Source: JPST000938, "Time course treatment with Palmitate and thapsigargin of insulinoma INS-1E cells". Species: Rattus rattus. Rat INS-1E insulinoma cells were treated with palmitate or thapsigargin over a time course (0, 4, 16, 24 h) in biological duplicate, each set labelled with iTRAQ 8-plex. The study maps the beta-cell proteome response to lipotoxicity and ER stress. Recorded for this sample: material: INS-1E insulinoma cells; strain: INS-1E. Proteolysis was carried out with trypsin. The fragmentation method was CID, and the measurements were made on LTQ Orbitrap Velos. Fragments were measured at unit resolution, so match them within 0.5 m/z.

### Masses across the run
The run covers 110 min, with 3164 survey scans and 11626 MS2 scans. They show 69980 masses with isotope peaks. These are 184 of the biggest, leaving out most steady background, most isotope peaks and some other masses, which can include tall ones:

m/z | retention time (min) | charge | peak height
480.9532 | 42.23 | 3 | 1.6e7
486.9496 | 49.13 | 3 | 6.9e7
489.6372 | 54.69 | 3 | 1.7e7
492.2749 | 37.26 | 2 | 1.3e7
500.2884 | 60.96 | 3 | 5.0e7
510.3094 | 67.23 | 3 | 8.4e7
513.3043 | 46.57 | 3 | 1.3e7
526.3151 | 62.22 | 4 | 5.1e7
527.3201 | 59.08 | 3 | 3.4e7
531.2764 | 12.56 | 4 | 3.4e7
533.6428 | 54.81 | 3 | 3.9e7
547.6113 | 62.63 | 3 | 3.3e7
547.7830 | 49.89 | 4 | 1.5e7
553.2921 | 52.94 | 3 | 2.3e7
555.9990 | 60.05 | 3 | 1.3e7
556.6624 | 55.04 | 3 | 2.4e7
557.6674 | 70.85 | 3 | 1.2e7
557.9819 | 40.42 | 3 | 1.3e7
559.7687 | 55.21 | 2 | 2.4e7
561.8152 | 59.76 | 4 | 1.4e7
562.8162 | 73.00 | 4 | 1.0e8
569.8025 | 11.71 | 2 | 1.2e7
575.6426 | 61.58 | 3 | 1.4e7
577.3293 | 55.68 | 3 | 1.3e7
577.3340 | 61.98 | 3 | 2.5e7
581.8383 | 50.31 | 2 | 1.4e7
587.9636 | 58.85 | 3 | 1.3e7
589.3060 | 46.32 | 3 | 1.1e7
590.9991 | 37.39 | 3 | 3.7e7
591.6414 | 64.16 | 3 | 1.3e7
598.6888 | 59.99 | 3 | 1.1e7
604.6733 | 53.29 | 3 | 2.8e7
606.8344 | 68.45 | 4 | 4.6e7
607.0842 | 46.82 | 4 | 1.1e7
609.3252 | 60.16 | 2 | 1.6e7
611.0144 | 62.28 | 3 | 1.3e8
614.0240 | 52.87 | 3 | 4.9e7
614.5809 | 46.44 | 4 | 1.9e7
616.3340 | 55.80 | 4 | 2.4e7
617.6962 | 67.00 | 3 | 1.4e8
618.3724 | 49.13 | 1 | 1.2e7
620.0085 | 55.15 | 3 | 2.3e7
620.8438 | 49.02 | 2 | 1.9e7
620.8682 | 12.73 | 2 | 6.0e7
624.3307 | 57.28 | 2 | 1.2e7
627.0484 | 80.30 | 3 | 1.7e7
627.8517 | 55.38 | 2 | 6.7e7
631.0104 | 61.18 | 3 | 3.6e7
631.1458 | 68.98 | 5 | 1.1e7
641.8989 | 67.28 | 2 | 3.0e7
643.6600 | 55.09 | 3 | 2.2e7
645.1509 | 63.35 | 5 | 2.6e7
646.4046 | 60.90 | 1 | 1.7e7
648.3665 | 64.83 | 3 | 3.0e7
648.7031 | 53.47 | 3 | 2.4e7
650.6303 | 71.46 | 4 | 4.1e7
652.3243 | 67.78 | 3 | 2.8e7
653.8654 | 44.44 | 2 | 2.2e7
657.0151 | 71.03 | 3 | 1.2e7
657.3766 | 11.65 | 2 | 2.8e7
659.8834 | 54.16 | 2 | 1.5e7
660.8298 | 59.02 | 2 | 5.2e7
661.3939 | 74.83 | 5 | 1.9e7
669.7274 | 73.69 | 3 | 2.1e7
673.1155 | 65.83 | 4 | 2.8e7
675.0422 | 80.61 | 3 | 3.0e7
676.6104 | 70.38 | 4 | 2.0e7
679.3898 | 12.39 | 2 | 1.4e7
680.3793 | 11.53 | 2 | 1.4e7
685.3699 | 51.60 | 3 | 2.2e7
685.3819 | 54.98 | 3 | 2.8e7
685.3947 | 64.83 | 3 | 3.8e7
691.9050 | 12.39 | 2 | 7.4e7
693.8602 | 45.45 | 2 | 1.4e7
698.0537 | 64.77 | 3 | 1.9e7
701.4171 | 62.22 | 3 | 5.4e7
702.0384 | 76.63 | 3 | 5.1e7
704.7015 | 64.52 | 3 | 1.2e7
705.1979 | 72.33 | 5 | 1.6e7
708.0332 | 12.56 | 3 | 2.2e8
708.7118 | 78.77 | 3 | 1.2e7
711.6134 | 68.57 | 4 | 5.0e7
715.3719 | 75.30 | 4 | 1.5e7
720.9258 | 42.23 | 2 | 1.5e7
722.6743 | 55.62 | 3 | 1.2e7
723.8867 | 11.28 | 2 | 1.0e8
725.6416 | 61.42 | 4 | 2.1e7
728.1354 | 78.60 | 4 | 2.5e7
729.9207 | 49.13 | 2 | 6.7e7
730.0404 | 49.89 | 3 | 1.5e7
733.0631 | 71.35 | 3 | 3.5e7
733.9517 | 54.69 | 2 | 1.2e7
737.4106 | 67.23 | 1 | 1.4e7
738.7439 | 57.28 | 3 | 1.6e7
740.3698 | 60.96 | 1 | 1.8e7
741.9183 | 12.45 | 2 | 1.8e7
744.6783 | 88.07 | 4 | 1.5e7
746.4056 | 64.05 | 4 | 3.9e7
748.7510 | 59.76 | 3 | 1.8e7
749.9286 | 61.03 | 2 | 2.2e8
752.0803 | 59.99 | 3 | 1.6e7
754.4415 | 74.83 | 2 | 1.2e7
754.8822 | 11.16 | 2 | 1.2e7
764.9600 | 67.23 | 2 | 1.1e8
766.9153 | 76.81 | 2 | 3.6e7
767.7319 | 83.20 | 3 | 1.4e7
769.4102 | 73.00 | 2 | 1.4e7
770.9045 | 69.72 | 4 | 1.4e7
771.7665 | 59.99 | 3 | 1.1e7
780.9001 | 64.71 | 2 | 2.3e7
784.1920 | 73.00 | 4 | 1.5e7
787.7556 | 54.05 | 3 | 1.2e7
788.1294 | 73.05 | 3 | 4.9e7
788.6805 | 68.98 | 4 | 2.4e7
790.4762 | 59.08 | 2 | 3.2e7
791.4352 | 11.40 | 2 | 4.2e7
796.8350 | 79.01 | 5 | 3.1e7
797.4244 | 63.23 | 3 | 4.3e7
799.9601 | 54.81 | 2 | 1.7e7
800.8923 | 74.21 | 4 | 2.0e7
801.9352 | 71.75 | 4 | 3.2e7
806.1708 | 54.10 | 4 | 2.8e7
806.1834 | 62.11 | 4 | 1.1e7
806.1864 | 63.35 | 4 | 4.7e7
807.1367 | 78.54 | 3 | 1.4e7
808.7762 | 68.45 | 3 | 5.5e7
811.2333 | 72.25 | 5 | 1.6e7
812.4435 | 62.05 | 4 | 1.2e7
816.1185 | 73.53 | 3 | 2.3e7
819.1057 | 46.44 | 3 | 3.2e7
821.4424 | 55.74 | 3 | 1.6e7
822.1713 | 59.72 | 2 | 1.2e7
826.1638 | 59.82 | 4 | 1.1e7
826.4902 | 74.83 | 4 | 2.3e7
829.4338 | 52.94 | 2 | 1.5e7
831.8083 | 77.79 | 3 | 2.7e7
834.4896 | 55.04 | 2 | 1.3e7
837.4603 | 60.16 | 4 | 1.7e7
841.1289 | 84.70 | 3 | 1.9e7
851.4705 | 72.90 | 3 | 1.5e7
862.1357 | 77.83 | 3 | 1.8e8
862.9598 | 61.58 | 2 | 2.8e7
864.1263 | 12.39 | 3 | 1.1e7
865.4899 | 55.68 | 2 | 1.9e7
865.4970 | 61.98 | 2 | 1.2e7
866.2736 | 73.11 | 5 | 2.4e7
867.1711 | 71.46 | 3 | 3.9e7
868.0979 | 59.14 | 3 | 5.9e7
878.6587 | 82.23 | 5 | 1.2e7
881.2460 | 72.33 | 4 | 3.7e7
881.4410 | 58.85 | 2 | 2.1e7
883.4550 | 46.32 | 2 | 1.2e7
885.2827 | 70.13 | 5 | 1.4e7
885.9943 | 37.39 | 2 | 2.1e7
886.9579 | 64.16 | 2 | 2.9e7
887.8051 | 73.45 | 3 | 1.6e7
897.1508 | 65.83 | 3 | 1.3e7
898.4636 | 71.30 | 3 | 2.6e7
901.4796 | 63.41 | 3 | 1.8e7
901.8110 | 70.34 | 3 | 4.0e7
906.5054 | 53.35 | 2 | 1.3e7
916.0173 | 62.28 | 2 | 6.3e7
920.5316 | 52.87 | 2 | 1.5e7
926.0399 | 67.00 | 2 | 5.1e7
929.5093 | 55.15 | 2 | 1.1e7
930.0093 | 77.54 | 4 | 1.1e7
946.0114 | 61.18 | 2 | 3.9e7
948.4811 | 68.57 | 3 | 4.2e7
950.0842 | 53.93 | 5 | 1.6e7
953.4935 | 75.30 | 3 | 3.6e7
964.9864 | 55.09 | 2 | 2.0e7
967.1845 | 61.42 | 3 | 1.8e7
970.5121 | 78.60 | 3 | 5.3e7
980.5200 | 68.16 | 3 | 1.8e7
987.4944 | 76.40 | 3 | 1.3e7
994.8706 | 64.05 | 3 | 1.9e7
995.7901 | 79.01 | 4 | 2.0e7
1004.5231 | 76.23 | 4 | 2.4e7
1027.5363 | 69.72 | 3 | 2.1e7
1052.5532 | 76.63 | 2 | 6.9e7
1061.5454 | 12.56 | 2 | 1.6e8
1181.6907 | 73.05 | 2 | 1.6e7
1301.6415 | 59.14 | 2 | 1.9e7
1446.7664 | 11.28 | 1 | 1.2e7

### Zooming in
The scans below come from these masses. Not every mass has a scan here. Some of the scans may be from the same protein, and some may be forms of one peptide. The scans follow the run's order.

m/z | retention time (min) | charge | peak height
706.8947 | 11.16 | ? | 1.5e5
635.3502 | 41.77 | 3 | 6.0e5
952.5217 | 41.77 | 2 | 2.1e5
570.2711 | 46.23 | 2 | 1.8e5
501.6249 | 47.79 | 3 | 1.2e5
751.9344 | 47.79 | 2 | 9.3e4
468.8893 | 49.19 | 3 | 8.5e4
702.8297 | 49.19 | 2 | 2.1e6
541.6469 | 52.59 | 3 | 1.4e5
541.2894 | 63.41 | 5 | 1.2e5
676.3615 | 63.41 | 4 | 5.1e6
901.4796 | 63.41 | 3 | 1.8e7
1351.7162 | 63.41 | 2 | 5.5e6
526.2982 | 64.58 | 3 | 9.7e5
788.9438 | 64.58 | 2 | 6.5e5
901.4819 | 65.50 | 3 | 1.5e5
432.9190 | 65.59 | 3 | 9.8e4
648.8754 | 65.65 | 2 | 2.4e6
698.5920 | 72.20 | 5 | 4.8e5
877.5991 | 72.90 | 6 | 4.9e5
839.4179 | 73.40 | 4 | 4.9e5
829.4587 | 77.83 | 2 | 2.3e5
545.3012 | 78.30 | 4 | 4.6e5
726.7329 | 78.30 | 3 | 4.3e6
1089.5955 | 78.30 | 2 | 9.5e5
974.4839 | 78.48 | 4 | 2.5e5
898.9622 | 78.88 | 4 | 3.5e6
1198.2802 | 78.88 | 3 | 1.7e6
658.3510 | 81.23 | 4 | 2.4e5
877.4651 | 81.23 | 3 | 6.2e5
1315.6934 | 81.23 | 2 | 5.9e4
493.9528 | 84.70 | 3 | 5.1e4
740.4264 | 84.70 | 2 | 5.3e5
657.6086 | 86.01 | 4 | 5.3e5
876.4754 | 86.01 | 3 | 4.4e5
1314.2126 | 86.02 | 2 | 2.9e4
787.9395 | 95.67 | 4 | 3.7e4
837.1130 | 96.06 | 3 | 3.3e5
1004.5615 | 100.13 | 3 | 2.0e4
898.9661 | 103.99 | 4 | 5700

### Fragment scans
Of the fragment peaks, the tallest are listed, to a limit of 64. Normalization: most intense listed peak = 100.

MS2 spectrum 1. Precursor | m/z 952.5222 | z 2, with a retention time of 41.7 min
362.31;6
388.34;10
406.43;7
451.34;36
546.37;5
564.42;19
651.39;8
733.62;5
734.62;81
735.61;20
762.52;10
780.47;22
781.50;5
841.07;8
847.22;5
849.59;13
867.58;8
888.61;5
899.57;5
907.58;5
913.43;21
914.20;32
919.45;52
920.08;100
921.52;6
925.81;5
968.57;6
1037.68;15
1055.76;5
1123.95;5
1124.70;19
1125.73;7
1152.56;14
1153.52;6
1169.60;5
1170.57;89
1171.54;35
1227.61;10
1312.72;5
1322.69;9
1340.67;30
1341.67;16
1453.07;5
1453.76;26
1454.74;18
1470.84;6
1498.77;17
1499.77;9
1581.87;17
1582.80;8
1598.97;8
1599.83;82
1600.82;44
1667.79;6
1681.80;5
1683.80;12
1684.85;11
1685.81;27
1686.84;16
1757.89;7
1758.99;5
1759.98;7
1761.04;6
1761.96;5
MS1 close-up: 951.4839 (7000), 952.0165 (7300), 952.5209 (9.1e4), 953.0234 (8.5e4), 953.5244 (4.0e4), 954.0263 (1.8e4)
Assigned peaks:
| m/z | ion |
|---|---|
| 451.34 | y1 |
| 734.62 | y4 |
| 849.59 | y5 |
| 1037.68 | y7 |
| 1124.70 | y8 |
| 1498.77 | y12 |
| 406.43 | b1 |
| 651.39 | b4 |
| 780.47 | b5 |
| 867.58 | b6 |
| 968.57 | b7 |
| 1170.57 | b9 |
| 1227.61 | b10 |
| 1453.76 | b12 |
| 762.52 | b5-H2O |
| 1152.56 | b9-H2O |
| 1312.72 | a11 |
| 564.42 | y2 or b3 |
| 1322.69 | b11-H2O or y10-H2O |
| 1340.67 | y10 or b11 |
| 735.61 | y4 isotope |
| 781.50 | b5 isotope |
| 1125.73 | y8 isotope |
| 1153.52 | b9-H2O isotope |
| 1171.54 | b9 isotope |
| 1454.74 | b12 isotope |
| 1499.77 | y12 isotope |
What it could be:
- (itraq8)-TGTSESTSDGLLK(itraq8) | near certain, 99%
From: Zinc finger protein 280C (Zfp280c, A0A8I6B2J6, Rattus norvegicus)

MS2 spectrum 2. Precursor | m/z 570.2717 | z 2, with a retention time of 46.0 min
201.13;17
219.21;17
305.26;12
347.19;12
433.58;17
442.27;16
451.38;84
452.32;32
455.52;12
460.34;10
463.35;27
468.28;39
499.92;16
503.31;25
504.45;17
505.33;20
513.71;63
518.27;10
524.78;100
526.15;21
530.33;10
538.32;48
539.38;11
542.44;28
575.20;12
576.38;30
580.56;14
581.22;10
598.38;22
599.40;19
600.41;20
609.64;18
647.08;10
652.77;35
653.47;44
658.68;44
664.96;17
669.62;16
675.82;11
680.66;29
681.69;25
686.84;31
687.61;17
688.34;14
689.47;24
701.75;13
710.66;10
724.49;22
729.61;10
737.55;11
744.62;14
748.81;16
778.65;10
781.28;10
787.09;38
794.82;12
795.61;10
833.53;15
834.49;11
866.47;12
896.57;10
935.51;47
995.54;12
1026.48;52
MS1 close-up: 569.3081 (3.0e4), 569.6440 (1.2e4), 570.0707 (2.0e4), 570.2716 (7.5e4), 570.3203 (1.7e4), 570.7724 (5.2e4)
Assigned peaks: no assignments
What it could be: unassigned

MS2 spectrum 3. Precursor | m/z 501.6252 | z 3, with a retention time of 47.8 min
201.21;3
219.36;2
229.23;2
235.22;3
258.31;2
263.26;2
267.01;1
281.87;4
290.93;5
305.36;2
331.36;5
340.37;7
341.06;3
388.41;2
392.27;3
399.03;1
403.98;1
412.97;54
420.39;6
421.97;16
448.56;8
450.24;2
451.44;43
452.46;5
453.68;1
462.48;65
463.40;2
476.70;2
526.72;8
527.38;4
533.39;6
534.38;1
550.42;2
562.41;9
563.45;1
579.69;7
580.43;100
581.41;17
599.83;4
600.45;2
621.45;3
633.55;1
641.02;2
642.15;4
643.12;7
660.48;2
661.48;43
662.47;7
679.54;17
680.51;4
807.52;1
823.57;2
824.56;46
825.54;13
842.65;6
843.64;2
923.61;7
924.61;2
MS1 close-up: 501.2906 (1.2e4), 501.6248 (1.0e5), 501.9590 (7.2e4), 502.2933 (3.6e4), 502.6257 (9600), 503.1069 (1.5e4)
Assigned peaks:
| m/z | ion |
|---|---|
| 451.44 | y1 |
| 580.43 | y2 |
| 290.93 | y2^2 |
| 679.54 | y3 |
| 340.37 | y3^2 |
| 842.65 | y4 |
| 421.97 | y4^2 |
| 420.39 | b1 |
| 533.39 | b2 |
| 661.48 | b3 |
| 824.56 | b4 |
| 412.97 | b4^2 |
| 923.61 | b5 |
| 462.48 | b5^2 |
| 526.72 | b6^2 |
| 562.41 | y2-H2O |
| 392.27 | a1 |
| 452.46 | y1 isotope |
| 534.38 | b2 isotope |
| 563.45 | y2-H2O isotope |
| 581.41 | y2 isotope |
| 680.51 | y3 isotope |
| 825.54 | b4 isotope |
| 843.64 | y4 isotope |
| 924.61 | b5 isotope |
What it could be:
- (itraq8)-DLQYVEK(itraq8) | near certain, 99%
From: Noelin (Olfm1, Q62609, Rattus norvegicus)

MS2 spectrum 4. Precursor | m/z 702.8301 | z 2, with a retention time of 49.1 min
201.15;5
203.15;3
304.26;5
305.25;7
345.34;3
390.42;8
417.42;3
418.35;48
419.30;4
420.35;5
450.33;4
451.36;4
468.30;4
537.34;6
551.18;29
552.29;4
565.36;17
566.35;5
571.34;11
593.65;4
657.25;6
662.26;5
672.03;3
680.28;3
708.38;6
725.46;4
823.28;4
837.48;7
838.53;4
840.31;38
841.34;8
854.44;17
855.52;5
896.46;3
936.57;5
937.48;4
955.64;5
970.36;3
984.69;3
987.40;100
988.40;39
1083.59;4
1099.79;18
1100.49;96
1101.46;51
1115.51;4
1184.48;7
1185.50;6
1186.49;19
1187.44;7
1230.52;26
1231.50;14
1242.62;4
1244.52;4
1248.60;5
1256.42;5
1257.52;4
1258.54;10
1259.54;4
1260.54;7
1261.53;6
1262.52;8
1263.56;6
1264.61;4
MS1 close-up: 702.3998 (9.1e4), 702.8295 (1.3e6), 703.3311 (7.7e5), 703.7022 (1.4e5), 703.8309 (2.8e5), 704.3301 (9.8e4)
Assigned peaks:
| m/z | ion |
|---|---|
| 450.33 | y3 |
| 551.18 | y4 |
| 680.28 | y5 |
| 840.31 | y6 |
| 987.40 | y7 |
| 418.35 | b1 |
| 565.36 | b2 |
| 725.46 | b3 |
| 854.44 | b4 |
| 1115.51 | b6 |
| 1230.52 | b7 |
| 662.26 | y5-H2O |
| 823.28 | y6-NH3 |
| 970.36 | y7-NH3 |
| 390.42 | a1 |
| 537.34 | a2 |
| 419.30 | b1 isotope |
| 552.29 | y4 isotope |
| 566.35 | b2 isotope |
| 841.34 | y6 isotope |
| 855.52 | b4 isotope |
| 988.40 | y7 isotope |
| 1231.50 | b7 isotope |
What it could be:
- (itraq8)-LFC(cam)ETC(cam)DR | near certain, 99%
From: Tripartite motif-containing 33 (Trim33, A0ABK0M0K4, Rattus norvegicus)

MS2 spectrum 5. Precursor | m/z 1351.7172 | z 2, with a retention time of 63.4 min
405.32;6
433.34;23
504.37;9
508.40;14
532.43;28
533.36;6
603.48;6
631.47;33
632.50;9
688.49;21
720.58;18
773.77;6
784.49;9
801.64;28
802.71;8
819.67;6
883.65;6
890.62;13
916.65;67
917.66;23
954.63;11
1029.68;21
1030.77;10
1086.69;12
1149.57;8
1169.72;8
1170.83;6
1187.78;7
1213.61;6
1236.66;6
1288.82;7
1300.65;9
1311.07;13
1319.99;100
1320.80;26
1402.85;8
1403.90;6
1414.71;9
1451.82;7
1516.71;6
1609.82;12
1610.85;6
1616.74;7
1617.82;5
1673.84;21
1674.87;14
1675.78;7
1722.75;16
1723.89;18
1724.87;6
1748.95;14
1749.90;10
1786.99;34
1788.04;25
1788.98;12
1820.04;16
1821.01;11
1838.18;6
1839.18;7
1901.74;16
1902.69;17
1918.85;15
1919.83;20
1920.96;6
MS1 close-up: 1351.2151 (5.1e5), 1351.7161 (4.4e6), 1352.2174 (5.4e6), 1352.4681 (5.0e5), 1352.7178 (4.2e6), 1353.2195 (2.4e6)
Assigned peaks:
| m/z | ion |
|---|---|
| 508.40 | y2 |
| 784.49 | y4 |
| 883.65 | y5 |
| 954.63 | y6 |
| 1213.61 | y8 |
| 1300.65 | y9 |
| 1414.71 | y10 |
| 1616.74 | y12 |
| 1673.84 | y13 |
| 1786.99 | y14 |
| 433.34 | b2 |
| 532.43 | b3 |
| 631.47 | b4 |
| 688.49 | b5 |
| 801.64 | b6 |
| 916.65 | b7 |
| 1029.68 | b8 |
| 1086.69 | b9 |
| 1187.78 | b10 |
| 1288.82 | b11 |
| 1402.85 | b12 |
| 1748.95 | b15 |
| 1820.04 | b16 |
| 1169.72 | b10-H2O |
| 405.32 | a2 |
| 504.37 | a3 |
| 603.48 | a4 |
| 533.36 | b3 isotope |
| 632.50 | b4 isotope |
| 802.71 | b6 isotope |
| 917.66 | b7 isotope |
| 1030.77 | b8 isotope |
| 1170.83 | b10-H2O isotope |
| 1403.90 | b12 isotope |
| 1617.82 | y12 isotope |
| 1674.87 | y13 isotope |
| 1749.90 | b15 isotope |
| 1788.04 | y14 isotope |
| 1821.01 | b16 isotope |
What it could be:
- (itraq8)-GAVVGIDLGTTNSC(cam)VAVM(ox)EGK(itraq8) | near certain, 99%
From: Stress-70 protein, mitochondrial (Hspa9, P48721, Rattus norvegicus)

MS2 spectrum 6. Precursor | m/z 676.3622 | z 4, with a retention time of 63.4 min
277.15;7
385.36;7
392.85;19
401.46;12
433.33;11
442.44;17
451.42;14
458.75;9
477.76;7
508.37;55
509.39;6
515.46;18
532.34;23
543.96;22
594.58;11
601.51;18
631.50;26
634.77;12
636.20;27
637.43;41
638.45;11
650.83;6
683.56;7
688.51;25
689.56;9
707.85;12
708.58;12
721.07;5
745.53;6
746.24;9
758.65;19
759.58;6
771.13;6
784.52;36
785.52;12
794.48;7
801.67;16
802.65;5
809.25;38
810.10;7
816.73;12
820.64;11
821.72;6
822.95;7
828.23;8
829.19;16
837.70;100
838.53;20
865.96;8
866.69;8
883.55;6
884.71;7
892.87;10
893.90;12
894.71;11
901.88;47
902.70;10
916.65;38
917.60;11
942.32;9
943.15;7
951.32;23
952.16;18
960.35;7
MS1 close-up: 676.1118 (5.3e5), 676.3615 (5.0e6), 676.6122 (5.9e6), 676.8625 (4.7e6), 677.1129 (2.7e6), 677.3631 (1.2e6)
Same neutral mass as scan 5, in a different charge state and at about the same time. Recurring here: that scan's b3, b4, b5, b6, b7, y2, y4 and y5.
Assigned peaks:
| m/z | ion |
|---|---|
| 451.42 | y1 |
| 508.37 | y2 |
| 637.43 | y3 |
| 784.52 | y4 |
| 883.55 | y5 |
| 442.44 | y5^2 |
| 477.76 | y6^2 |
| 650.83 | y9^2 |
| 707.85 | y10^2 |
| 758.65 | y11^2 |
| 809.25 | y12^2 |
| 837.70 | y13^2 |
| 893.90 | y14^2 |
| 433.33 | b2 |
| 532.34 | b3 |
| 631.50 | b4 |
| 688.51 | b5 |
| 801.67 | b6 |
| 916.65 | b7 |
| 594.58 | b10^2 |
| 745.53 | b13^2 |
| 636.20 | b11-H2O^2 |
| 816.73 | b14-H2O^2 |
| 901.88 | b16-H2O^2 |
| 951.32 | b17-H2O^2 or y15^2 |
| 509.39 | y2 isotope |
| 638.45 | y3 isotope |
| 689.56 | b5 isotope |
| 785.52 | y4 isotope |
| 802.65 | b6 isotope |
| 917.60 | b7 isotope |
What it could be:
- (itraq8)-GAVVGIDLGTTNSC(cam)VAVM(ox)EGK(itraq8) | near certain, 99%
From: Stress-70 protein, mitochondrial (Hspa9, P48721, Rattus norvegicus)

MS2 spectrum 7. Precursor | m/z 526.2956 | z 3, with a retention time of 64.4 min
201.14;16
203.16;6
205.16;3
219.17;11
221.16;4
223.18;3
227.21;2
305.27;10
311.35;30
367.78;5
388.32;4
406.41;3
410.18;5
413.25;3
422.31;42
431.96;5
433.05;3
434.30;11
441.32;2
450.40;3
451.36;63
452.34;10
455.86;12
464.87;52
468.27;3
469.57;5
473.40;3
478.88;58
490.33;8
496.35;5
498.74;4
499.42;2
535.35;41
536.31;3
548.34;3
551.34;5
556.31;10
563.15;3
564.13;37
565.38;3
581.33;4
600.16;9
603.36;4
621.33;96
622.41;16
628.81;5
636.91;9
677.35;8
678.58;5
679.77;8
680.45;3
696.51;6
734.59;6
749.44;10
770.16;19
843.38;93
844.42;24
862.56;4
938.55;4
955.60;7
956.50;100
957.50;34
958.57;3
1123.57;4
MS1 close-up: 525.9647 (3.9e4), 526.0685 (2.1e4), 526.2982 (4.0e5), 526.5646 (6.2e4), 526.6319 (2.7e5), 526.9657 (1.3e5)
Assigned peaks:
| m/z | ion |
|---|---|
| 451.36 | y1 |
| 621.33 | y3 |
| 311.35 | y3^2 |
| 734.59 | y4 |
| 367.78 | y4^2 |
| 441.32 | y5^2 |
| 498.74 | y6^2 |
| 434.30 | b1 |
| 581.33 | b2 |
| 696.51 | b3 |
| 843.38 | b4 |
| 422.31 | b4^2 |
| 956.50 | b5 |
| 478.88 | b5^2 |
| 535.35 | b6^2 |
| 564.13 | b7^2 |
| 413.25 | b4-H2O^2 |
| 938.55 | b5-H2O |
| 452.34 | y1 isotope |
| 622.41 | y3 isotope |
| 844.42 | b4 isotope |
| 957.50 | b5 isotope |
What it could be:
- (itraq8)-EFDM(ox)ILGK(itraq8) | very likely, 90%
From: Nuclear pore complex protein Nup93 (Nup93, Q66HC5, Rattus norvegicus)

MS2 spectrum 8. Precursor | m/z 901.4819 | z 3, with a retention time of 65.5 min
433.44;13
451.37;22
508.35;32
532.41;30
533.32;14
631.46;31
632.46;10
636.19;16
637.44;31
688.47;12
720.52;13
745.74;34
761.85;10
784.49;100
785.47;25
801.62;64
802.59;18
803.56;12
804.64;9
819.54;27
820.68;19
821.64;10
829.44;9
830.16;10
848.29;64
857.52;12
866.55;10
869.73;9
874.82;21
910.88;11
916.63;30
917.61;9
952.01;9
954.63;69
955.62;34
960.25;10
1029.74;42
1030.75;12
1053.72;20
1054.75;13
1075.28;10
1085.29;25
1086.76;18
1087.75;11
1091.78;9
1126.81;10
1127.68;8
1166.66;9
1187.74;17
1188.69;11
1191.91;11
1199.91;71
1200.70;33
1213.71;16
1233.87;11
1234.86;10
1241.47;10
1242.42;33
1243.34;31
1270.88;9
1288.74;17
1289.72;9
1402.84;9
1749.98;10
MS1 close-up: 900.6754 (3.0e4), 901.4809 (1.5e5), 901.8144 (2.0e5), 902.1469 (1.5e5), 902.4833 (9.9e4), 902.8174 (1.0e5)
Same neutral mass as scan 5, in a different charge state, but 2 min later. The peaks in common include that scan's b9, b10, b11, b12, y2, y4, y6 and y8.
Assigned peaks:
| m/z | ion |
|---|---|
| 451.37 | y1 |
| 508.35 | y2 |
| 637.44 | y3 |
| 784.49 | y4 |
| 954.63 | y6 |
| 1053.72 | y7 |
| 1213.71 | y8 |
| 532.41 | b3 |
| 631.46 | b4 |
| 688.47 | b5 |
| 801.62 | b6 |
| 916.63 | b7 |
| 1029.74 | b8 |
| 1086.76 | b9 |
| 1187.74 | b10 |
| 1288.74 | b11 |
| 1402.84 | b12 |
| 745.74 | b13^2 |
| 910.88 | b16^2 |
| 960.25 | b17^2 |
| 636.19 | b11-H2O^2 |
| 433.44 | b2 or y1-H2O |
| 1126.81 | b20^2 or y19-H2O^2 |
| 533.32 | b3 isotope |
| 632.46 | b4 isotope |
| 785.47 | y4 isotope |
| 802.59 | b6 isotope |
| 917.61 | b7 isotope |
| 955.62 | y6 isotope |
| 1030.75 | b8 isotope |
| 1054.75 | y7 isotope |
| 1087.75 | b9 isotope |
| 1188.69 | b10 isotope |
| 1289.72 | b11 isotope |
What it could be:
- (itraq8)-GAVVGIDLGTTNSC(cam)VAVM(ox)EGK(itraq8) | near certain, 99%
From: Stress-70 protein, mitochondrial (Hspa9, P48721, Rattus norvegicus)

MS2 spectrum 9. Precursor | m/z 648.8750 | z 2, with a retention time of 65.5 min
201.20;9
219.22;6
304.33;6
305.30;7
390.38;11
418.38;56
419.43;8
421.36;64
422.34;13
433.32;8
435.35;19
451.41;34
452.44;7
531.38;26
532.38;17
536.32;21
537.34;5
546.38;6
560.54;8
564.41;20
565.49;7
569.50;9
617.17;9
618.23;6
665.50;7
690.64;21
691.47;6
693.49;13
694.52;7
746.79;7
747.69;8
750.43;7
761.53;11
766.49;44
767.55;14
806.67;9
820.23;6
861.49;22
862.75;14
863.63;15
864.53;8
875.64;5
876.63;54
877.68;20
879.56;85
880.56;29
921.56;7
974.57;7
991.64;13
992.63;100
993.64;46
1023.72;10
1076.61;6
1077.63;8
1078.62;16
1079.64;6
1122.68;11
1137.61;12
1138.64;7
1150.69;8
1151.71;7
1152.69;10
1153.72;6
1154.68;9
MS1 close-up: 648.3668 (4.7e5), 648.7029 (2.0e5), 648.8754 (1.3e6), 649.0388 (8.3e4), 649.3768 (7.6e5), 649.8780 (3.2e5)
Assigned peaks:
| m/z | ion |
|---|---|
| 421.36 | y3 |
| 536.32 | y4 |
| 665.50 | y5 |
| 766.49 | y6 |
| 879.56 | y7 |
| 418.38 | b1 |
| 531.38 | b2 |
| 761.53 | b4 |
| 876.63 | b5 |
| 1023.72 | b6 |
| 1122.68 | b7 |
| 861.49 | y7-H2O |
| 390.38 | a1 |
| 419.43 | b1 isotope |
| 422.34 | y3 isotope |
| 537.34 | y4 isotope |
| 767.55 | y6 isotope |
| 877.68 | b5 isotope |
| 880.56 | y7 isotope |
What it could be:
- (itraq8)-LITEDFVR | near certain, 99%
From: Ndnl2 protein (Nsmce3, Q4KM72, Rattus norvegicus)

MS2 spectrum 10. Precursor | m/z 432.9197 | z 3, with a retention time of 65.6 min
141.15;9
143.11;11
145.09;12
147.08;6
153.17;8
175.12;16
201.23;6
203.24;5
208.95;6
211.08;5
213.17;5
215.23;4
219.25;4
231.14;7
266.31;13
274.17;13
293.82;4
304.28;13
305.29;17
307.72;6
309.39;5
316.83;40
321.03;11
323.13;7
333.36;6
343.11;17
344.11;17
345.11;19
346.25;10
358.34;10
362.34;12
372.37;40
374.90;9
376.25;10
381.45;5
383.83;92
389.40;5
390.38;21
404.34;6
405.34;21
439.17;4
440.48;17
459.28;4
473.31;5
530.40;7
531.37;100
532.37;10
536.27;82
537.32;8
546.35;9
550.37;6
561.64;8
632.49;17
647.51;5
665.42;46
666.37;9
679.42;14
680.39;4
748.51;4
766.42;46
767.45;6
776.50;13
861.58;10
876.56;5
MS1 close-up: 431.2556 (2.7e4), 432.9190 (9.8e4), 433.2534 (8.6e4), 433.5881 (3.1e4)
The same neutral mass as scan 9, in a different charge state and at about the same time. Recurring here: scan 9's b2, b5, y4, y5 and y6.
Assigned peaks:
| m/z | ion |
|---|---|
| 175.12 | y1 |
| 274.17 | y2 |
| 211.08 | y3^2 |
| 536.27 | y4 |
| 665.42 | y5 |
| 333.36 | y5^2 |
| 766.42 | y6 |
| 383.83 | y6^2 |
| 440.48 | y7^2 |
| 531.37 | b2 |
| 266.31 | b2^2 |
| 632.49 | b3 |
| 316.83 | b3^2 |
| 381.45 | b4^2 |
| 876.56 | b5 |
| 372.37 | b4-H2O^2 |
| 390.38 | a1 |
| 532.37 | b2 isotope |
| 537.32 | y4 isotope |
| 666.37 | y5 isotope |
| 767.45 | y6 isotope |
What it could be:
- (itraq8)-LITEDFVR | near certain, 99%
From: Ndnl2 protein (Nsmce3, Q4KM72, Rattus norvegicus)

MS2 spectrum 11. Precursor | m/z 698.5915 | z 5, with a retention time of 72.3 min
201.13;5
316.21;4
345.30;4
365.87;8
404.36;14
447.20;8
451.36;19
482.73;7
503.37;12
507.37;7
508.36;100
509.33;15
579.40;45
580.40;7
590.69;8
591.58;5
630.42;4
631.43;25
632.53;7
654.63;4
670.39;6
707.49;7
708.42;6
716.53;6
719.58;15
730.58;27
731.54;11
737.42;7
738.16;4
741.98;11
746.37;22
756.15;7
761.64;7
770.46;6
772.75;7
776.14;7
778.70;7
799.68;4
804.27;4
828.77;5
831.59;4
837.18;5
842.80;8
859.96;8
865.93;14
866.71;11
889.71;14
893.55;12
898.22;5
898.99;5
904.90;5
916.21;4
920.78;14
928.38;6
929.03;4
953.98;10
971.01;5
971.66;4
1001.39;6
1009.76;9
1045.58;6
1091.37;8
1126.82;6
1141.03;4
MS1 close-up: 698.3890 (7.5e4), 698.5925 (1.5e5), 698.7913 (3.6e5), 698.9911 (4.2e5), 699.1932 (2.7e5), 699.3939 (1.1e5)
Assigned peaks:
| m/z | ion |
|---|---|
| 451.36 | y1 |
| 508.36 | y2 |
| 579.40 | y3 |
| 707.49 | y4 |
| 1091.37 | y15^2 |
| 842.80 | y18^3 |
| 920.78 | y20^3 |
| 404.36 | b1 |
| 503.37 | b2 |
| 631.43 | b3 |
| 730.58 | b4 |
| 365.87 | b4^2 |
| 893.55 | b5 |
| 719.58 | b10^2 |
| 889.71 | b13^2 |
| 509.33 | y2 isotope |
| 580.40 | y3 isotope |
| 632.53 | b3 isotope |
| 731.54 | b4 isotope |
What it could be:
- (itraq8)-VVQVYADTQEINLK(itraq8)ADSEVAQAGK(itraq8) | near certain, 99%
From: Tripartite motif-containing 33 (Trim33, A0ABK0M0K4, Rattus norvegicus)

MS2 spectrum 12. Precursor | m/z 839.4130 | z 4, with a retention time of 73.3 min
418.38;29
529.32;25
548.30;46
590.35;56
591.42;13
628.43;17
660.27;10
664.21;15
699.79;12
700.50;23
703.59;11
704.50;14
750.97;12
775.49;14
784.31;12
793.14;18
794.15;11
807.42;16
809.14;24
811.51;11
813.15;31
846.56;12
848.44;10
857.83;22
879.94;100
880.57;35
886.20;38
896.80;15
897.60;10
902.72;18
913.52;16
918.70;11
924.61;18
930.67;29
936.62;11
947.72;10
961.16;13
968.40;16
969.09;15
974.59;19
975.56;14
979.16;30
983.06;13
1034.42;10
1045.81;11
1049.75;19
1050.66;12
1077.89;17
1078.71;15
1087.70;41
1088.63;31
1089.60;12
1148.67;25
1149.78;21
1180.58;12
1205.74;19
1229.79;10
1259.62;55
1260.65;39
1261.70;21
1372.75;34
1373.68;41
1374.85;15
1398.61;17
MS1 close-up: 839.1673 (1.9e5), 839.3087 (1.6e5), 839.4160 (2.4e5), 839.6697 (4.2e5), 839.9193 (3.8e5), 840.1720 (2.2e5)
Assigned peaks:
| m/z | ion |
|---|---|
| 548.30 | y2 |
| 809.14 | y11^2 |
| 857.83 | y12^2 |
| 886.20 | y13^2 |
| 979.16 | y15^2 |
| 924.61 | b5 |
| 1398.61 | b9 |
| 1229.79 | b19^2 |
| 961.16 | b15-H2O^2 |
What it could be:
- (itraq8)-FC(cam)IQAC(cam)NEAGEGPLSQEYVFTTPK(itraq8) | likely, 75%
From: Fibronectin type III domain containing 3a (Fndc3a, A0A8I6AXU9, Rattus norvegicus), if the peptide is right

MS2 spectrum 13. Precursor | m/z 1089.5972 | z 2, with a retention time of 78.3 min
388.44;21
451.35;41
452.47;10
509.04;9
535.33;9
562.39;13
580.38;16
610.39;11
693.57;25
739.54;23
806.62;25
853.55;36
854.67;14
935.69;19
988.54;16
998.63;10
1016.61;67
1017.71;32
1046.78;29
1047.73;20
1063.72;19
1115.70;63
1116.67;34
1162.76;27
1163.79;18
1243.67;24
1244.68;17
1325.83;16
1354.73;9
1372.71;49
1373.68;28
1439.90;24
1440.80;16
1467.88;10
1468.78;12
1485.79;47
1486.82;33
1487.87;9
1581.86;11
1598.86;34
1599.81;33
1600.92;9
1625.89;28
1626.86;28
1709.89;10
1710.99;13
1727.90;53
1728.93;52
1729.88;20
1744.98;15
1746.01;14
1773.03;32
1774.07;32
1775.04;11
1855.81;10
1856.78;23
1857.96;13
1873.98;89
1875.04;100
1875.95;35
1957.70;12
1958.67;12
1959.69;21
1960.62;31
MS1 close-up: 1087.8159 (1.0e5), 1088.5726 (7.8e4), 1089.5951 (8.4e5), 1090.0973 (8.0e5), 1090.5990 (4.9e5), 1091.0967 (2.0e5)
Assigned peaks:
| m/z | ion |
|---|---|
| 451.35 | y1 |
| 580.38 | y2 |
| 693.57 | y3 |
| 806.62 | y4 |
| 935.69 | y5 |
| 1063.72 | y6 |
| 1162.76 | y7 |
| 1325.83 | y8 |
| 1439.90 | y9 |
| 1625.89 | y11 |
| 1773.03 | y12 |
| 610.39 | b3 |
| 739.54 | b4 |
| 853.55 | b5 |
| 1016.61 | b6 |
| 1115.70 | b7 |
| 1243.67 | b8 |
| 1372.71 | b9 |
| 1485.79 | b10 |
| 1598.86 | b11 |
| 1727.90 | b12 |
| 562.39 | y2-H2O |
| 535.33 | b2-H2O |
| 998.63 | b6-H2O |
| 1354.73 | b9-H2O |
| 1467.88 | b10-H2O |
| 1468.78 | b10-NH3 |
| 1581.86 | b11-NH3 |
| 1709.89 | b12-H2O |
| 1710.99 | b12-NH3 |
| 988.54 | a6 |
| 452.47 | y1 isotope |
| 854.67 | b5 isotope |
| 1017.71 | b6 isotope |
| 1116.67 | b7 isotope |
| 1163.79 | y7 isotope |
| 1244.68 | b8 isotope |
| 1373.68 | b9 isotope |
| 1440.80 | y9 isotope |
| 1486.82 | b10 isotope |
| 1599.81 | b11 isotope |
| 1626.86 | y11 isotope |
| 1728.93 | b12 isotope |
| 1774.07 | y12 isotope |
What it could be:
- (itraq8)-TFGENYVQELLEK(itraq8) | near certain, 99%
From: Pyridoxal phosphate homeostasis protein (Plpbp, A0ABK0LN13, Rattus norvegicus)

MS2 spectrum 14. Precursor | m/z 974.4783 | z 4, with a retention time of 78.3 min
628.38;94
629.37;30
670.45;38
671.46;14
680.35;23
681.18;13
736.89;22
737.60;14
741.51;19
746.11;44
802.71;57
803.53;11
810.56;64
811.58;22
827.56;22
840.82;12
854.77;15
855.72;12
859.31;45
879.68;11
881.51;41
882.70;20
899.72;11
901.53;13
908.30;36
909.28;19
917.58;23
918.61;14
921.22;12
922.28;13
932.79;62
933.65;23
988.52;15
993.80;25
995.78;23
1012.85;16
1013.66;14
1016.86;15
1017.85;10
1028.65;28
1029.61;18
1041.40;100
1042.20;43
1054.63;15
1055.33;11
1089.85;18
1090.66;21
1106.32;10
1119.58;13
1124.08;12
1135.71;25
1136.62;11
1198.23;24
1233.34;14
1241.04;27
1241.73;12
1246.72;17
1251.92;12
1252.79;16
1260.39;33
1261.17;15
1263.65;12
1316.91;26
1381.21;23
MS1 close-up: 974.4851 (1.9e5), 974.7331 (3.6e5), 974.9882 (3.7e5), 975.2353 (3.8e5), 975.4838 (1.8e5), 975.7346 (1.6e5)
Assigned peaks:
| m/z | ion |
|---|---|
| 628.38 | y5 |
| 741.51 | y6 |
| 901.53 | y7 |
| 1119.58 | y9 |
| 908.30 | y15^2 |
| 1016.86 | y17^2 |
| 670.45 | b3 |
| 746.11 | b11^2 |
| 802.71 | b12^2 |
| 932.79 | b14^2 |
| 1012.85 | b15^2 |
| 1041.40 | b16^2 |
| 859.31 | b13^2 or y14^2 |
| 1089.85 | b17^2 or y18^2 |
| 629.37 | y5 isotope |
| 671.46 | b3 isotope |
What it could be:
- (itraq8)-DHLPPPGEETLILM(ox)C(cam)GPPPM(diox)IQFAC(cam)LPNLER | long shot, 25%
- (itraq8)-DHLPPP(ox)GEETLILMC(cam)GPPPM(diox)IQFAC(cam)LPNLER | long shot, 10%
From: NADH-cytochrome b5 reductase 3 (Cyb5r3, P20070, Rattus norvegicus), if the peptide is right

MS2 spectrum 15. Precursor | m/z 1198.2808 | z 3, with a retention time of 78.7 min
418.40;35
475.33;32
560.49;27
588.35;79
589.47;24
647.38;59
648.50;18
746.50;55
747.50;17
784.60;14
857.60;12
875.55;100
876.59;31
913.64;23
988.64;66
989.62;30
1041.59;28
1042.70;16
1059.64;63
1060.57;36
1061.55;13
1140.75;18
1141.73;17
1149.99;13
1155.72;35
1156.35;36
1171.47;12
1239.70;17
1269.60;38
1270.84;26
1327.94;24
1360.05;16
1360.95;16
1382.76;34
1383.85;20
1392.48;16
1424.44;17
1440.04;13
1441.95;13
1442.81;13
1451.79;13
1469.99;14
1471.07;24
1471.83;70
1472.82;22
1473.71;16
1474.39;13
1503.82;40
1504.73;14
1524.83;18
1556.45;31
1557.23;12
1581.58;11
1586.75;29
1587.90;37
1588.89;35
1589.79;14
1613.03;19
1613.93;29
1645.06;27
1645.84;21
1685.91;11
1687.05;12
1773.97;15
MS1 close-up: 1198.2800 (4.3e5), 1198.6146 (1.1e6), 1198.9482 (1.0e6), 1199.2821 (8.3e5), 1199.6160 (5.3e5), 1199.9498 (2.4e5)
Assigned peaks:
| m/z | ion |
|---|---|
| 647.38 | y6 |
| 746.50 | y7 |
| 875.55 | y8 |
| 988.64 | y9 |
| 1059.64 | y10 |
| 1471.83 | y13 |
| 1586.75 | y14 |
| 1685.91 | y15 |
| 418.40 | b1 |
| 475.33 | b2 |
| 588.35 | b3 |
| 784.60 | b5 |
| 913.64 | b6 |
| 1140.75 | b8 |
| 1269.60 | b9 |
| 1382.76 | b10 |
| 1469.99 | b11 |
| 1360.05 | b22^2 |
| 1424.44 | b23^2 |
| 1451.79 | b11-H2O |
| 560.49 | a3 |
| 1441.95 | a11 |
| 1041.59 | b7 or y10-H2O |
| 589.47 | b3 isotope |
| 648.50 | y6 isotope |
| 747.50 | y7 isotope |
| 876.59 | y8 isotope |
| 989.62 | y9 isotope |
| 1060.57 | y10 isotope |
| 1383.85 | b10 isotope |
| 1472.82 | y13 isotope |
| 1687.05 | y15 isotope |
What it could be:
- (itraq8)-LGLPVEQVELSM(ox)GM(ox)SVDFQHAIEVGSTNIR | near certain, 99%
From: Pyridoxal phosphate homeostasis protein (Plpbp, A0ABK0LN13, Rattus norvegicus)

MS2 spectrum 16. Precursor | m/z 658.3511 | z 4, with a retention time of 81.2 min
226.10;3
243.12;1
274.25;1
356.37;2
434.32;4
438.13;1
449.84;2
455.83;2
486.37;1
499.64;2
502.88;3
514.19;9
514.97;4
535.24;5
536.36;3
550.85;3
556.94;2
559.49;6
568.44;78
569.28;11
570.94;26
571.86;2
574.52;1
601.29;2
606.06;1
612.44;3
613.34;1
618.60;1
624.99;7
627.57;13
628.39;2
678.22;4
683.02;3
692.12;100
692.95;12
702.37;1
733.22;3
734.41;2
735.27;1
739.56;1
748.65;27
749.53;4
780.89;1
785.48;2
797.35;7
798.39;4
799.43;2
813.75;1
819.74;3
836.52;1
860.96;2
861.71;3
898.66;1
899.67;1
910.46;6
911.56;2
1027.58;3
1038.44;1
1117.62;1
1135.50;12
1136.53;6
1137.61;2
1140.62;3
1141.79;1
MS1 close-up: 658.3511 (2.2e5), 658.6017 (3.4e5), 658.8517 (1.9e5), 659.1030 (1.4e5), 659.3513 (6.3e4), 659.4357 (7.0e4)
Assigned peaks:
| m/z | ion |
|---|---|
| 434.32 | y3 |
| 535.24 | y4 |
| 797.35 | y6 |
| 910.46 | y7 |
| 455.83 | y7^2 |
| 1135.50 | y9 |
| 568.44 | y9^2 |
| 624.99 | y10^2 |
| 449.84 | b5^2 |
| 1027.58 | b6 |
| 514.19 | b6^2 |
| 1140.62 | b7 |
| 570.94 | b7^2 |
| 627.57 | b8^2 |
| 692.12 | b9^2 |
| 748.65 | b10^2 |
| 683.02 | b9-H2O^2 |
| 798.39 | y6 isotope |
| 911.56 | y7 isotope |
| 1136.53 | y9 isotope |
| 1141.79 | b7 isotope |
What it could be:
- (itraq8)-HTEILEILEIPQLM(ox)DTC(cam)VR | near certain, 99%
From: Conserved oligomeric Golgi complex subunit 8 (Cog8, A6IYY8, Rattus norvegicus)

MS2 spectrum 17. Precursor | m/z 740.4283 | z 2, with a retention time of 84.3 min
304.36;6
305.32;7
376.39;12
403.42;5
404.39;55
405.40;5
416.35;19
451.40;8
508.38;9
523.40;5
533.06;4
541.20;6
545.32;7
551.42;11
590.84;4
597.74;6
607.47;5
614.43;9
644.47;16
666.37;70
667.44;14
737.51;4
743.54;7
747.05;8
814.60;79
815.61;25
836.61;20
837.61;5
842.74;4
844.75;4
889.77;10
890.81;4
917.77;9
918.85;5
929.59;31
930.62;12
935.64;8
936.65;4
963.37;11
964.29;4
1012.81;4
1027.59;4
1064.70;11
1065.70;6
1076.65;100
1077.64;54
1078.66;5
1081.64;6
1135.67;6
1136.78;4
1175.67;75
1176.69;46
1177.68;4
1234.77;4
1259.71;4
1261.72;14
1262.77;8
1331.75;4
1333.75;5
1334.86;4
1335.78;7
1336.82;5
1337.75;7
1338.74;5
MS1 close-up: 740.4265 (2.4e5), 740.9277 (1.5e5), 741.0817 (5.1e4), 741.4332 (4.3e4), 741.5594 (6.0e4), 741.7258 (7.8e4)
Assigned peaks:
| m/z | ion |
|---|---|
| 416.35 | y4 |
| 545.32 | y5 |
| 644.47 | y6 |
| 743.54 | y7 |
| 814.60 | y8 |
| 929.59 | y9 |
| 1076.65 | y10 |
| 404.39 | b1 |
| 551.42 | b2 |
| 666.37 | b3 |
| 737.51 | b4 |
| 836.61 | b5 |
| 935.64 | b6 |
| 1064.70 | b7 |
| 1135.67 | b8 |
| 1234.77 | b9 |
| 917.77 | b6-H2O |
| 376.39 | a1 |
| 523.40 | a2 |
| 405.40 | b1 isotope |
| 667.44 | b3 isotope |
| 815.61 | y8 isotope |
| 837.61 | b5 isotope |
| 918.85 | b6-H2O isotope |
| 930.62 | y9 isotope |
| 936.65 | b6 isotope |
| 1065.70 | b7 isotope |
| 1077.64 | y10 isotope |
| 1136.78 | b8 isotope |
What it could be:
- (itraq8)-VFDAVVEAVAR | near certain, 99%
From: Beta-secretase 2 (Bace2, Q6IE75, Rattus norvegicus)

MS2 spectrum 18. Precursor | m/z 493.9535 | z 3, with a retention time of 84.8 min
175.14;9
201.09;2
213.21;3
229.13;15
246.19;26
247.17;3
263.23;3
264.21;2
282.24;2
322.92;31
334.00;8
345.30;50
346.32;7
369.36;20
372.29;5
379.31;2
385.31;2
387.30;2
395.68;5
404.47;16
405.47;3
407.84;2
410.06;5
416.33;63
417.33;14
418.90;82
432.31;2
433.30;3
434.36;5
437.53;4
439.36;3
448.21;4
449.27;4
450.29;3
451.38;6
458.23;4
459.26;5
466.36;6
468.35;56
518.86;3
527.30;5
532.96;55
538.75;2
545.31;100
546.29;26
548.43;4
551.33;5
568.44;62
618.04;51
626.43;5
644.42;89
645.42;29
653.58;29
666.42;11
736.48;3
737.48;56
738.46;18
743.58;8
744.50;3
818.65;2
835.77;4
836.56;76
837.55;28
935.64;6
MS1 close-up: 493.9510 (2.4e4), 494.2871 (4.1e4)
Same neutral mass as scan 17, in a different charge state. The peaks in common include scan 17's b3, b4, b5, b6, y4, y5, y6 and y7.
Assigned peaks:
| m/z | ion |
|---|---|
| 175.14 | y1 |
| 246.19 | y2 |
| 345.30 | y3 |
| 416.33 | y4 |
| 545.31 | y5 |
| 644.42 | y6 |
| 322.92 | y6^2 |
| 743.58 | y7 |
| 372.29 | y7^2 |
| 407.84 | y8^2 |
| 538.75 | y10^2 |
| 404.47 | b1 |
| 551.33 | b2 |
| 666.42 | b3 |
| 737.48 | b4 |
| 369.36 | b4^2 |
| 836.56 | b5 |
| 418.90 | b5^2 |
| 935.64 | b6 |
| 468.35 | b6^2 |
| 532.96 | b7^2 |
| 568.44 | b8^2 |
| 618.04 | b9^2 |
| 653.58 | b10^2 |
| 229.13 | y2-NH3 |
| 527.30 | y5-H2O |
| 626.43 | y6-H2O |
| 405.47 | b1 isotope |
| 417.33 | y4 isotope |
| 546.29 | y5 isotope |
| 645.42 | y6 isotope |
| 738.46 | b4 isotope |
| 744.50 | y7 isotope |
| 837.55 | b5 isotope |
What it could be:
- (itraq8)-VFDAVVEAVAR | near certain, 99%
From: Beta-secretase 2 (Bace2, Q6IE75, Rattus norvegicus)

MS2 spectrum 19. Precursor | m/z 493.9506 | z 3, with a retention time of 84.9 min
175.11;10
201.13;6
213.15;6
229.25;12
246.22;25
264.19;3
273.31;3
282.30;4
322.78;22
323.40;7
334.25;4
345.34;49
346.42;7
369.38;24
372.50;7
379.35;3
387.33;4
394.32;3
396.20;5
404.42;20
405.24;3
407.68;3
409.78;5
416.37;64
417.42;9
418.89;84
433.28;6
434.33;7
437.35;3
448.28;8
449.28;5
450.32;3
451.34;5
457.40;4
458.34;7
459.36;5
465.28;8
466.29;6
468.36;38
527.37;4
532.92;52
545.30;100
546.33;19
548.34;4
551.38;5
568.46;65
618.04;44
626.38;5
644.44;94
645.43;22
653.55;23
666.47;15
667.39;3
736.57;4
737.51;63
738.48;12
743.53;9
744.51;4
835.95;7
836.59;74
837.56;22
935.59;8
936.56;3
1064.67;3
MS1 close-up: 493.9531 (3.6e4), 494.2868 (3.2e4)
The same precursor as scan 18 and at about the same time. Recurring here: that scan's y2, y3, y4, y5, y6, y6^2, y7 and y7^2.
Assigned peaks:
| m/z | ion |
|---|---|
| 175.11 | y1 |
| 246.22 | y2 |
| 345.34 | y3 |
| 416.37 | y4 |
| 545.30 | y5 |
| 273.31 | y5^2 |
| 644.44 | y6 |
| 322.78 | y6^2 |
| 743.53 | y7 |
| 372.50 | y7^2 |
| 465.28 | y9^2 |
| 404.42 | b1 |
| 551.38 | b2 |
| 666.47 | b3 |
| 737.51 | b4 |
| 369.38 | b4^2 |
| 836.59 | b5 |
| 418.89 | b5^2 |
| 935.59 | b6 |
| 468.36 | b6^2 |
| 1064.67 | b7 |
| 532.92 | b7^2 |
| 568.46 | b8^2 |
| 618.04 | b9^2 |
| 653.55 | b10^2 |
| 229.25 | y2-NH3 |
| 527.37 | y5-H2O |
| 409.78 | b5-H2O^2 |
| 405.24 | b1 isotope |
| 417.42 | y4 isotope |
| 546.33 | y5 isotope |
| 645.43 | y6 isotope |
| 667.39 | b3 isotope |
| 738.48 | b4 isotope |
| 744.51 | y7 isotope |
| 837.56 | b5 isotope |
| 936.56 | b6 isotope |
What it could be:
- (itraq8)-VFDAVVEAVAR | near certain, 99%
From: Beta-secretase 2 (Bace2, Q6IE75, Rattus norvegicus)

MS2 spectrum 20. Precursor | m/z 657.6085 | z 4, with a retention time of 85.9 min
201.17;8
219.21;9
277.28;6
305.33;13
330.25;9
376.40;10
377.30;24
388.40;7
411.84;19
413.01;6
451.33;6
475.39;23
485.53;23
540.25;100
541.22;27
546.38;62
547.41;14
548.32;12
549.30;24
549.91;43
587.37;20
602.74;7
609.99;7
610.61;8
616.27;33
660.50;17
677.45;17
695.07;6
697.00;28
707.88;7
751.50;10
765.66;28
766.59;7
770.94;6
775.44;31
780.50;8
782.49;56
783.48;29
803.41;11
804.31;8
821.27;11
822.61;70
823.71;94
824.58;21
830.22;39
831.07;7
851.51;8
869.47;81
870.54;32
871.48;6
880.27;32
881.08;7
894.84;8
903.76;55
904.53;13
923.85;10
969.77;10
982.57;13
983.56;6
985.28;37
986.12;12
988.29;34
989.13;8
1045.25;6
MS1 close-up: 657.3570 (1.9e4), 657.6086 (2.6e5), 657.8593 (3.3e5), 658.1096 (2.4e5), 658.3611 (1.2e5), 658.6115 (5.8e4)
Assigned peaks:
| m/z | ion |
|---|---|
| 377.30 | y3 |
| 540.25 | y4 |
| 782.49 | y6 |
| 869.47 | y7 |
| 982.57 | y8 |
| 707.88 | y9^2 |
| 765.66 | y10^2 |
| 830.22 | y11^2 |
| 903.76 | y12^2 |
| 602.74 | y12^3 |
| 985.28 | y13^2 |
| 695.07 | y14^3 |
| 376.40 | b1 |
| 475.39 | b2 |
| 546.38 | b3 |
| 330.25 | b4^2 |
| 822.61 | b5 |
| 411.84 | b5^2 |
| 969.77 | b6 |
| 485.53 | b6^2 |
| 823.71 | b9^2 |
| 880.27 | b10^2 |
| 923.85 | b11^2 |
| 988.29 | b12^2 |
| 851.51 | y7-H2O |
| 541.22 | y4 isotope |
| 547.41 | b3 isotope |
| 783.48 | y6 isotope |
| 870.54 | y7 isotope |
| 983.56 | y8 isotope |
What it could be:
- (itraq8)-AVALYFEDK(itraq8)LSEIYSDR | near certain, 99%
From: Tripartite motif-containing 33 (Trim33, A0ABK0M0K4, Rattus norvegicus)

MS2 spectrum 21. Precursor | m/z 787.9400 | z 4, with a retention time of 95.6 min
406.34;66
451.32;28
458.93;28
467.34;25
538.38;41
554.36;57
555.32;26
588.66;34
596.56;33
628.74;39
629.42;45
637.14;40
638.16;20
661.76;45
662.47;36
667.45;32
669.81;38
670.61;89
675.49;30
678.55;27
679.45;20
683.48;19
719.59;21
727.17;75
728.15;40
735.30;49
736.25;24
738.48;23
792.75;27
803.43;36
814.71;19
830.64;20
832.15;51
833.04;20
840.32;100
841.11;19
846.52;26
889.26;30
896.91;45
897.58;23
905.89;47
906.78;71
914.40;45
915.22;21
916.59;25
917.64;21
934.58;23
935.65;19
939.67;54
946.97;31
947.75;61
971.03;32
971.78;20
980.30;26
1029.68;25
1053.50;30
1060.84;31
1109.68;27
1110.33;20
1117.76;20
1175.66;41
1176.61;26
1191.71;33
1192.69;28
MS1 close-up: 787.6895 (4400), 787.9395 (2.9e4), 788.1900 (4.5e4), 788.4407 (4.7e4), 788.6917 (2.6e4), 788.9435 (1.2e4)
Assigned peaks:
| m/z | ion |
|---|---|
| 451.32 | y1 |
| 670.61 | y6^2 |
| 897.58 | y11^2 |
| 678.55 | b12^2 |
| 735.30 | b14^2 |
| 792.75 | b15^2 |
| 905.89 | b17^2 |
What it could be:
- (itraq8)-ASSSPAAPGLDPGGDQPNRVSK(itraq8)K(itraq8) | toss-up, 50%
From: Centrosomal protein of 164 kDa (Cep164, M0R9A9, Rattus norvegicus), if the peptide is right

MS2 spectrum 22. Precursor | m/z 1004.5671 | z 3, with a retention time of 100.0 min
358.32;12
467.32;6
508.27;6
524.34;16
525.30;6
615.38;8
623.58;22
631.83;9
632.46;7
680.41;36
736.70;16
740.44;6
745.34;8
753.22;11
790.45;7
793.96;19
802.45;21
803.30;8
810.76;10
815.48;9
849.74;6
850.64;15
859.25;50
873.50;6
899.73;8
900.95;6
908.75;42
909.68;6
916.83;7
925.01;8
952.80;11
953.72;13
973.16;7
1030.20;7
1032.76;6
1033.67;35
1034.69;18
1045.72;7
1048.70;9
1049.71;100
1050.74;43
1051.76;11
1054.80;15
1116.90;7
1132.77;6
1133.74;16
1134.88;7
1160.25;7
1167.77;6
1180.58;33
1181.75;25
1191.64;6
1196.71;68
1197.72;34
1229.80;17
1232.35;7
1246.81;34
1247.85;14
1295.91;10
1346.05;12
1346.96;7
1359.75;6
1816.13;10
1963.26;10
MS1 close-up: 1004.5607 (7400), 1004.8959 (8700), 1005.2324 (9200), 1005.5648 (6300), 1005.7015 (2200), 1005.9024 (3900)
Assigned peaks: no assignments
What it could be: no peptide assigned

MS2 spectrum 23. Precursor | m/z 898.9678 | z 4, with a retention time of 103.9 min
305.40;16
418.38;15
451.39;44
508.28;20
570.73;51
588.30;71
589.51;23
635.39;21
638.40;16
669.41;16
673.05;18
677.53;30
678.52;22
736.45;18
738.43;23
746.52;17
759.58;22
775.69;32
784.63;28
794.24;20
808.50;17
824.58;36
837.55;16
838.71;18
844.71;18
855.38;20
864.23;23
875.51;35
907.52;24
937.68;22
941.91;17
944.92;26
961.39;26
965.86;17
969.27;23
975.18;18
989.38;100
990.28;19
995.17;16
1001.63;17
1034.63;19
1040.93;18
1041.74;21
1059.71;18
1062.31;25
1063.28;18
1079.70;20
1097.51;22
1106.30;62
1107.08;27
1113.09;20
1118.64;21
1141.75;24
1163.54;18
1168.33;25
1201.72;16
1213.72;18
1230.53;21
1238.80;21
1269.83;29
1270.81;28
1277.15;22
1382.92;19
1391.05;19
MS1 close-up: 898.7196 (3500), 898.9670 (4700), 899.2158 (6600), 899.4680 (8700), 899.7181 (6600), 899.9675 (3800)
The same neutral mass as scan 15, at another charge, but 25 min later. Recurring here: scan 15's b1, b3, b5, b9, b10, y7, y8 and y10.
Assigned peaks:
| m/z | ion |
|---|---|
| 746.52 | y7 |
| 875.51 | y8 |
| 1059.71 | y10 |
| 736.45 | y13^2 |
| 794.24 | y14^2 |
| 989.38 | y18^2 |
| 1106.30 | y20^2 |
| 775.69 | y21^3 |
| 418.38 | b1 |
| 588.30 | b3 |
| 784.63 | b5 |
| 1041.74 | b7 |
| 1269.83 | b9 |
| 1382.92 | b10 |
| 995.17 | b16-H2O^2 |
| 1270.81 | b9 isotope |
What it could be:
- (itraq8)-LGLPVEQVELSM(ox)GM(ox)SVDFQHAIEVGSTNIR | very likely, 90%
From: Pyridoxal phosphate homeostasis protein (Plpbp, A0ABK0LN13, Rattus norvegicus)

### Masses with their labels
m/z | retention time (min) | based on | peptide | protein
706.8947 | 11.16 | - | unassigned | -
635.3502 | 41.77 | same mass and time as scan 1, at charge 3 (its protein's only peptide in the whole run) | (itraq8)-TGTSESTSDGLLK(itraq8) | Zfp280c (rests on one peptide)
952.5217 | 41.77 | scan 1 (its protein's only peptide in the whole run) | (itraq8)-TGTSESTSDGLLK(itraq8) | Zfp280c (rests on one peptide)
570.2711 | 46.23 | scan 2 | unassigned | -
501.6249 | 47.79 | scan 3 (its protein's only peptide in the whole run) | (itraq8)-DLQYVEK(itraq8) | Olfm1 (rests on one peptide)
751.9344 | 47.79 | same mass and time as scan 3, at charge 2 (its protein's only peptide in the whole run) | (itraq8)-DLQYVEK(itraq8) | Olfm1 (rests on one peptide)
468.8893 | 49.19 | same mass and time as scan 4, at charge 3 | (itraq8)-LFC(cam)ETC(cam)DR | Trim33
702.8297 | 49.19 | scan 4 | (itraq8)-LFC(cam)ETC(cam)DR | Trim33
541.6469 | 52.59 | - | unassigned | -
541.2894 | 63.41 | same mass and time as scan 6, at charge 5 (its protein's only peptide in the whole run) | (itraq8)-GAVVGIDLGTTNSC(cam)VAVM(ox)EGK(itraq8) | Hspa9 (rests on one peptide)
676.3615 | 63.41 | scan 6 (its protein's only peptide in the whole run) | (itraq8)-GAVVGIDLGTTNSC(cam)VAVM(ox)EGK(itraq8) | Hspa9 (rests on one peptide)
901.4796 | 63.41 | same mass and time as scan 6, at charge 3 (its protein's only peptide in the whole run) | (itraq8)-GAVVGIDLGTTNSC(cam)VAVM(ox)EGK(itraq8) | Hspa9 (rests on one peptide)
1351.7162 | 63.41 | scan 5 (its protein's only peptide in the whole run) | (itraq8)-GAVVGIDLGTTNSC(cam)VAVM(ox)EGK(itraq8) | Hspa9 (rests on one peptide)
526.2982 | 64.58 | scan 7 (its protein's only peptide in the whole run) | (itraq8)-EFDM(ox)ILGK(itraq8) | Nup93 (rests on one peptide)
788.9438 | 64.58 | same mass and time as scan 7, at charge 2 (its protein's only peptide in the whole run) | (itraq8)-EFDM(ox)ILGK(itraq8) | Nup93 (rests on one peptide)
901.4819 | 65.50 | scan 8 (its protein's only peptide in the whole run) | (itraq8)-GAVVGIDLGTTNSC(cam)VAVM(ox)EGK(itraq8) | Hspa9 (rests on one peptide)
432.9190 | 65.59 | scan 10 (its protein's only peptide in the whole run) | (itraq8)-LITEDFVR | Nsmce3 (rests on one peptide)
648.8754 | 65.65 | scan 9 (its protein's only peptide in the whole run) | (itraq8)-LITEDFVR | Nsmce3 (rests on one peptide)
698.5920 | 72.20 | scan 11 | (itraq8)-VVQVYADTQEINLK(itraq8)ADSEVAQAGK(itraq8) | Trim33
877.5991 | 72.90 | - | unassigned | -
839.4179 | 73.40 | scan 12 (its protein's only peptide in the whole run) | (itraq8)-FC(cam)IQAC(cam)NEAGEGPLSQEYVFTTPK(itraq8) (uncertain) | Fndc3a, if the peptide is right (rests on one peptide)
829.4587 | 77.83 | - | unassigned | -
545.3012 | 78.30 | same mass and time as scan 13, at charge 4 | (itraq8)-TFGENYVQELLEK(itraq8) | Plpbp
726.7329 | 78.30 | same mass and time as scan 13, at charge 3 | (itraq8)-TFGENYVQELLEK(itraq8) | Plpbp
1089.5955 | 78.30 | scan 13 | (itraq8)-TFGENYVQELLEK(itraq8) | Plpbp
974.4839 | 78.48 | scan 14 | (itraq8)-DHLPPPGEETLILM(ox)C(cam)GPPPM(diox)IQFAC(cam)LPNLER (only a guess) | Cyb5r3, if the peptide is right
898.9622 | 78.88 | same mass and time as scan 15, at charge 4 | (itraq8)-LGLPVEQVELSM(ox)GM(ox)SVDFQHAIEVGSTNIR | Plpbp
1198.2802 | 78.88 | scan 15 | (itraq8)-LGLPVEQVELSM(ox)GM(ox)SVDFQHAIEVGSTNIR | Plpbp
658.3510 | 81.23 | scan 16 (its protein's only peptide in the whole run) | (itraq8)-HTEILEILEIPQLM(ox)DTC(cam)VR | Cog8 (rests on one peptide)
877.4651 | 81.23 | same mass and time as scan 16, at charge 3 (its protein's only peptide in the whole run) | (itraq8)-HTEILEILEIPQLM(ox)DTC(cam)VR | Cog8 (rests on one peptide)
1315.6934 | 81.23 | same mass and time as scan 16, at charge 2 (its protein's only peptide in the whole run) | (itraq8)-HTEILEILEIPQLM(ox)DTC(cam)VR | Cog8 (rests on one peptide)
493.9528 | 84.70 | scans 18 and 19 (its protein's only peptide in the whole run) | (itraq8)-VFDAVVEAVAR | Bace2 (rests on one peptide)
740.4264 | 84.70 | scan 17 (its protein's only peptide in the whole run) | (itraq8)-VFDAVVEAVAR | Bace2 (rests on one peptide)
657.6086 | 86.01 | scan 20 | (itraq8)-AVALYFEDK(itraq8)LSEIYSDR | Trim33
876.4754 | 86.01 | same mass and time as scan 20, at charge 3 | (itraq8)-AVALYFEDK(itraq8)LSEIYSDR | Trim33
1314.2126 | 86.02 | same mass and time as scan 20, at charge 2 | (itraq8)-AVALYFEDK(itraq8)LSEIYSDR | Trim33
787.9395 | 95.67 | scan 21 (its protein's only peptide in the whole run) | (itraq8)-ASSSPAAPGLDPGGDQPNRVSK(itraq8)K(itraq8) (uncertain) | Cep164, if the peptide is right (rests on one peptide)
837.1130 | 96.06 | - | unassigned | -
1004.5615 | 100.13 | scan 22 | unassigned | -
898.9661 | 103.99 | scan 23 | (itraq8)-LGLPVEQVELSM(ox)GM(ox)SVDFQHAIEVGSTNIR | Plpbp

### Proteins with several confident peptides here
- Scans 4, 11 and 20: 3 peptides of Tripartite motif-containing 33 (Trim33, A0ABK0M0K4, Rattus norvegicus). These scans cover residues 304-311 and 1061-1101 of its 1144 residues.
- Scans 13, 15 and 23: 2 peptides of Pyridoxal phosphate homeostasis protein (Plpbp, A0ABK0LN13, Rattus norvegicus). These scans cover residues 64-76 and 234-263 of its 297 residues.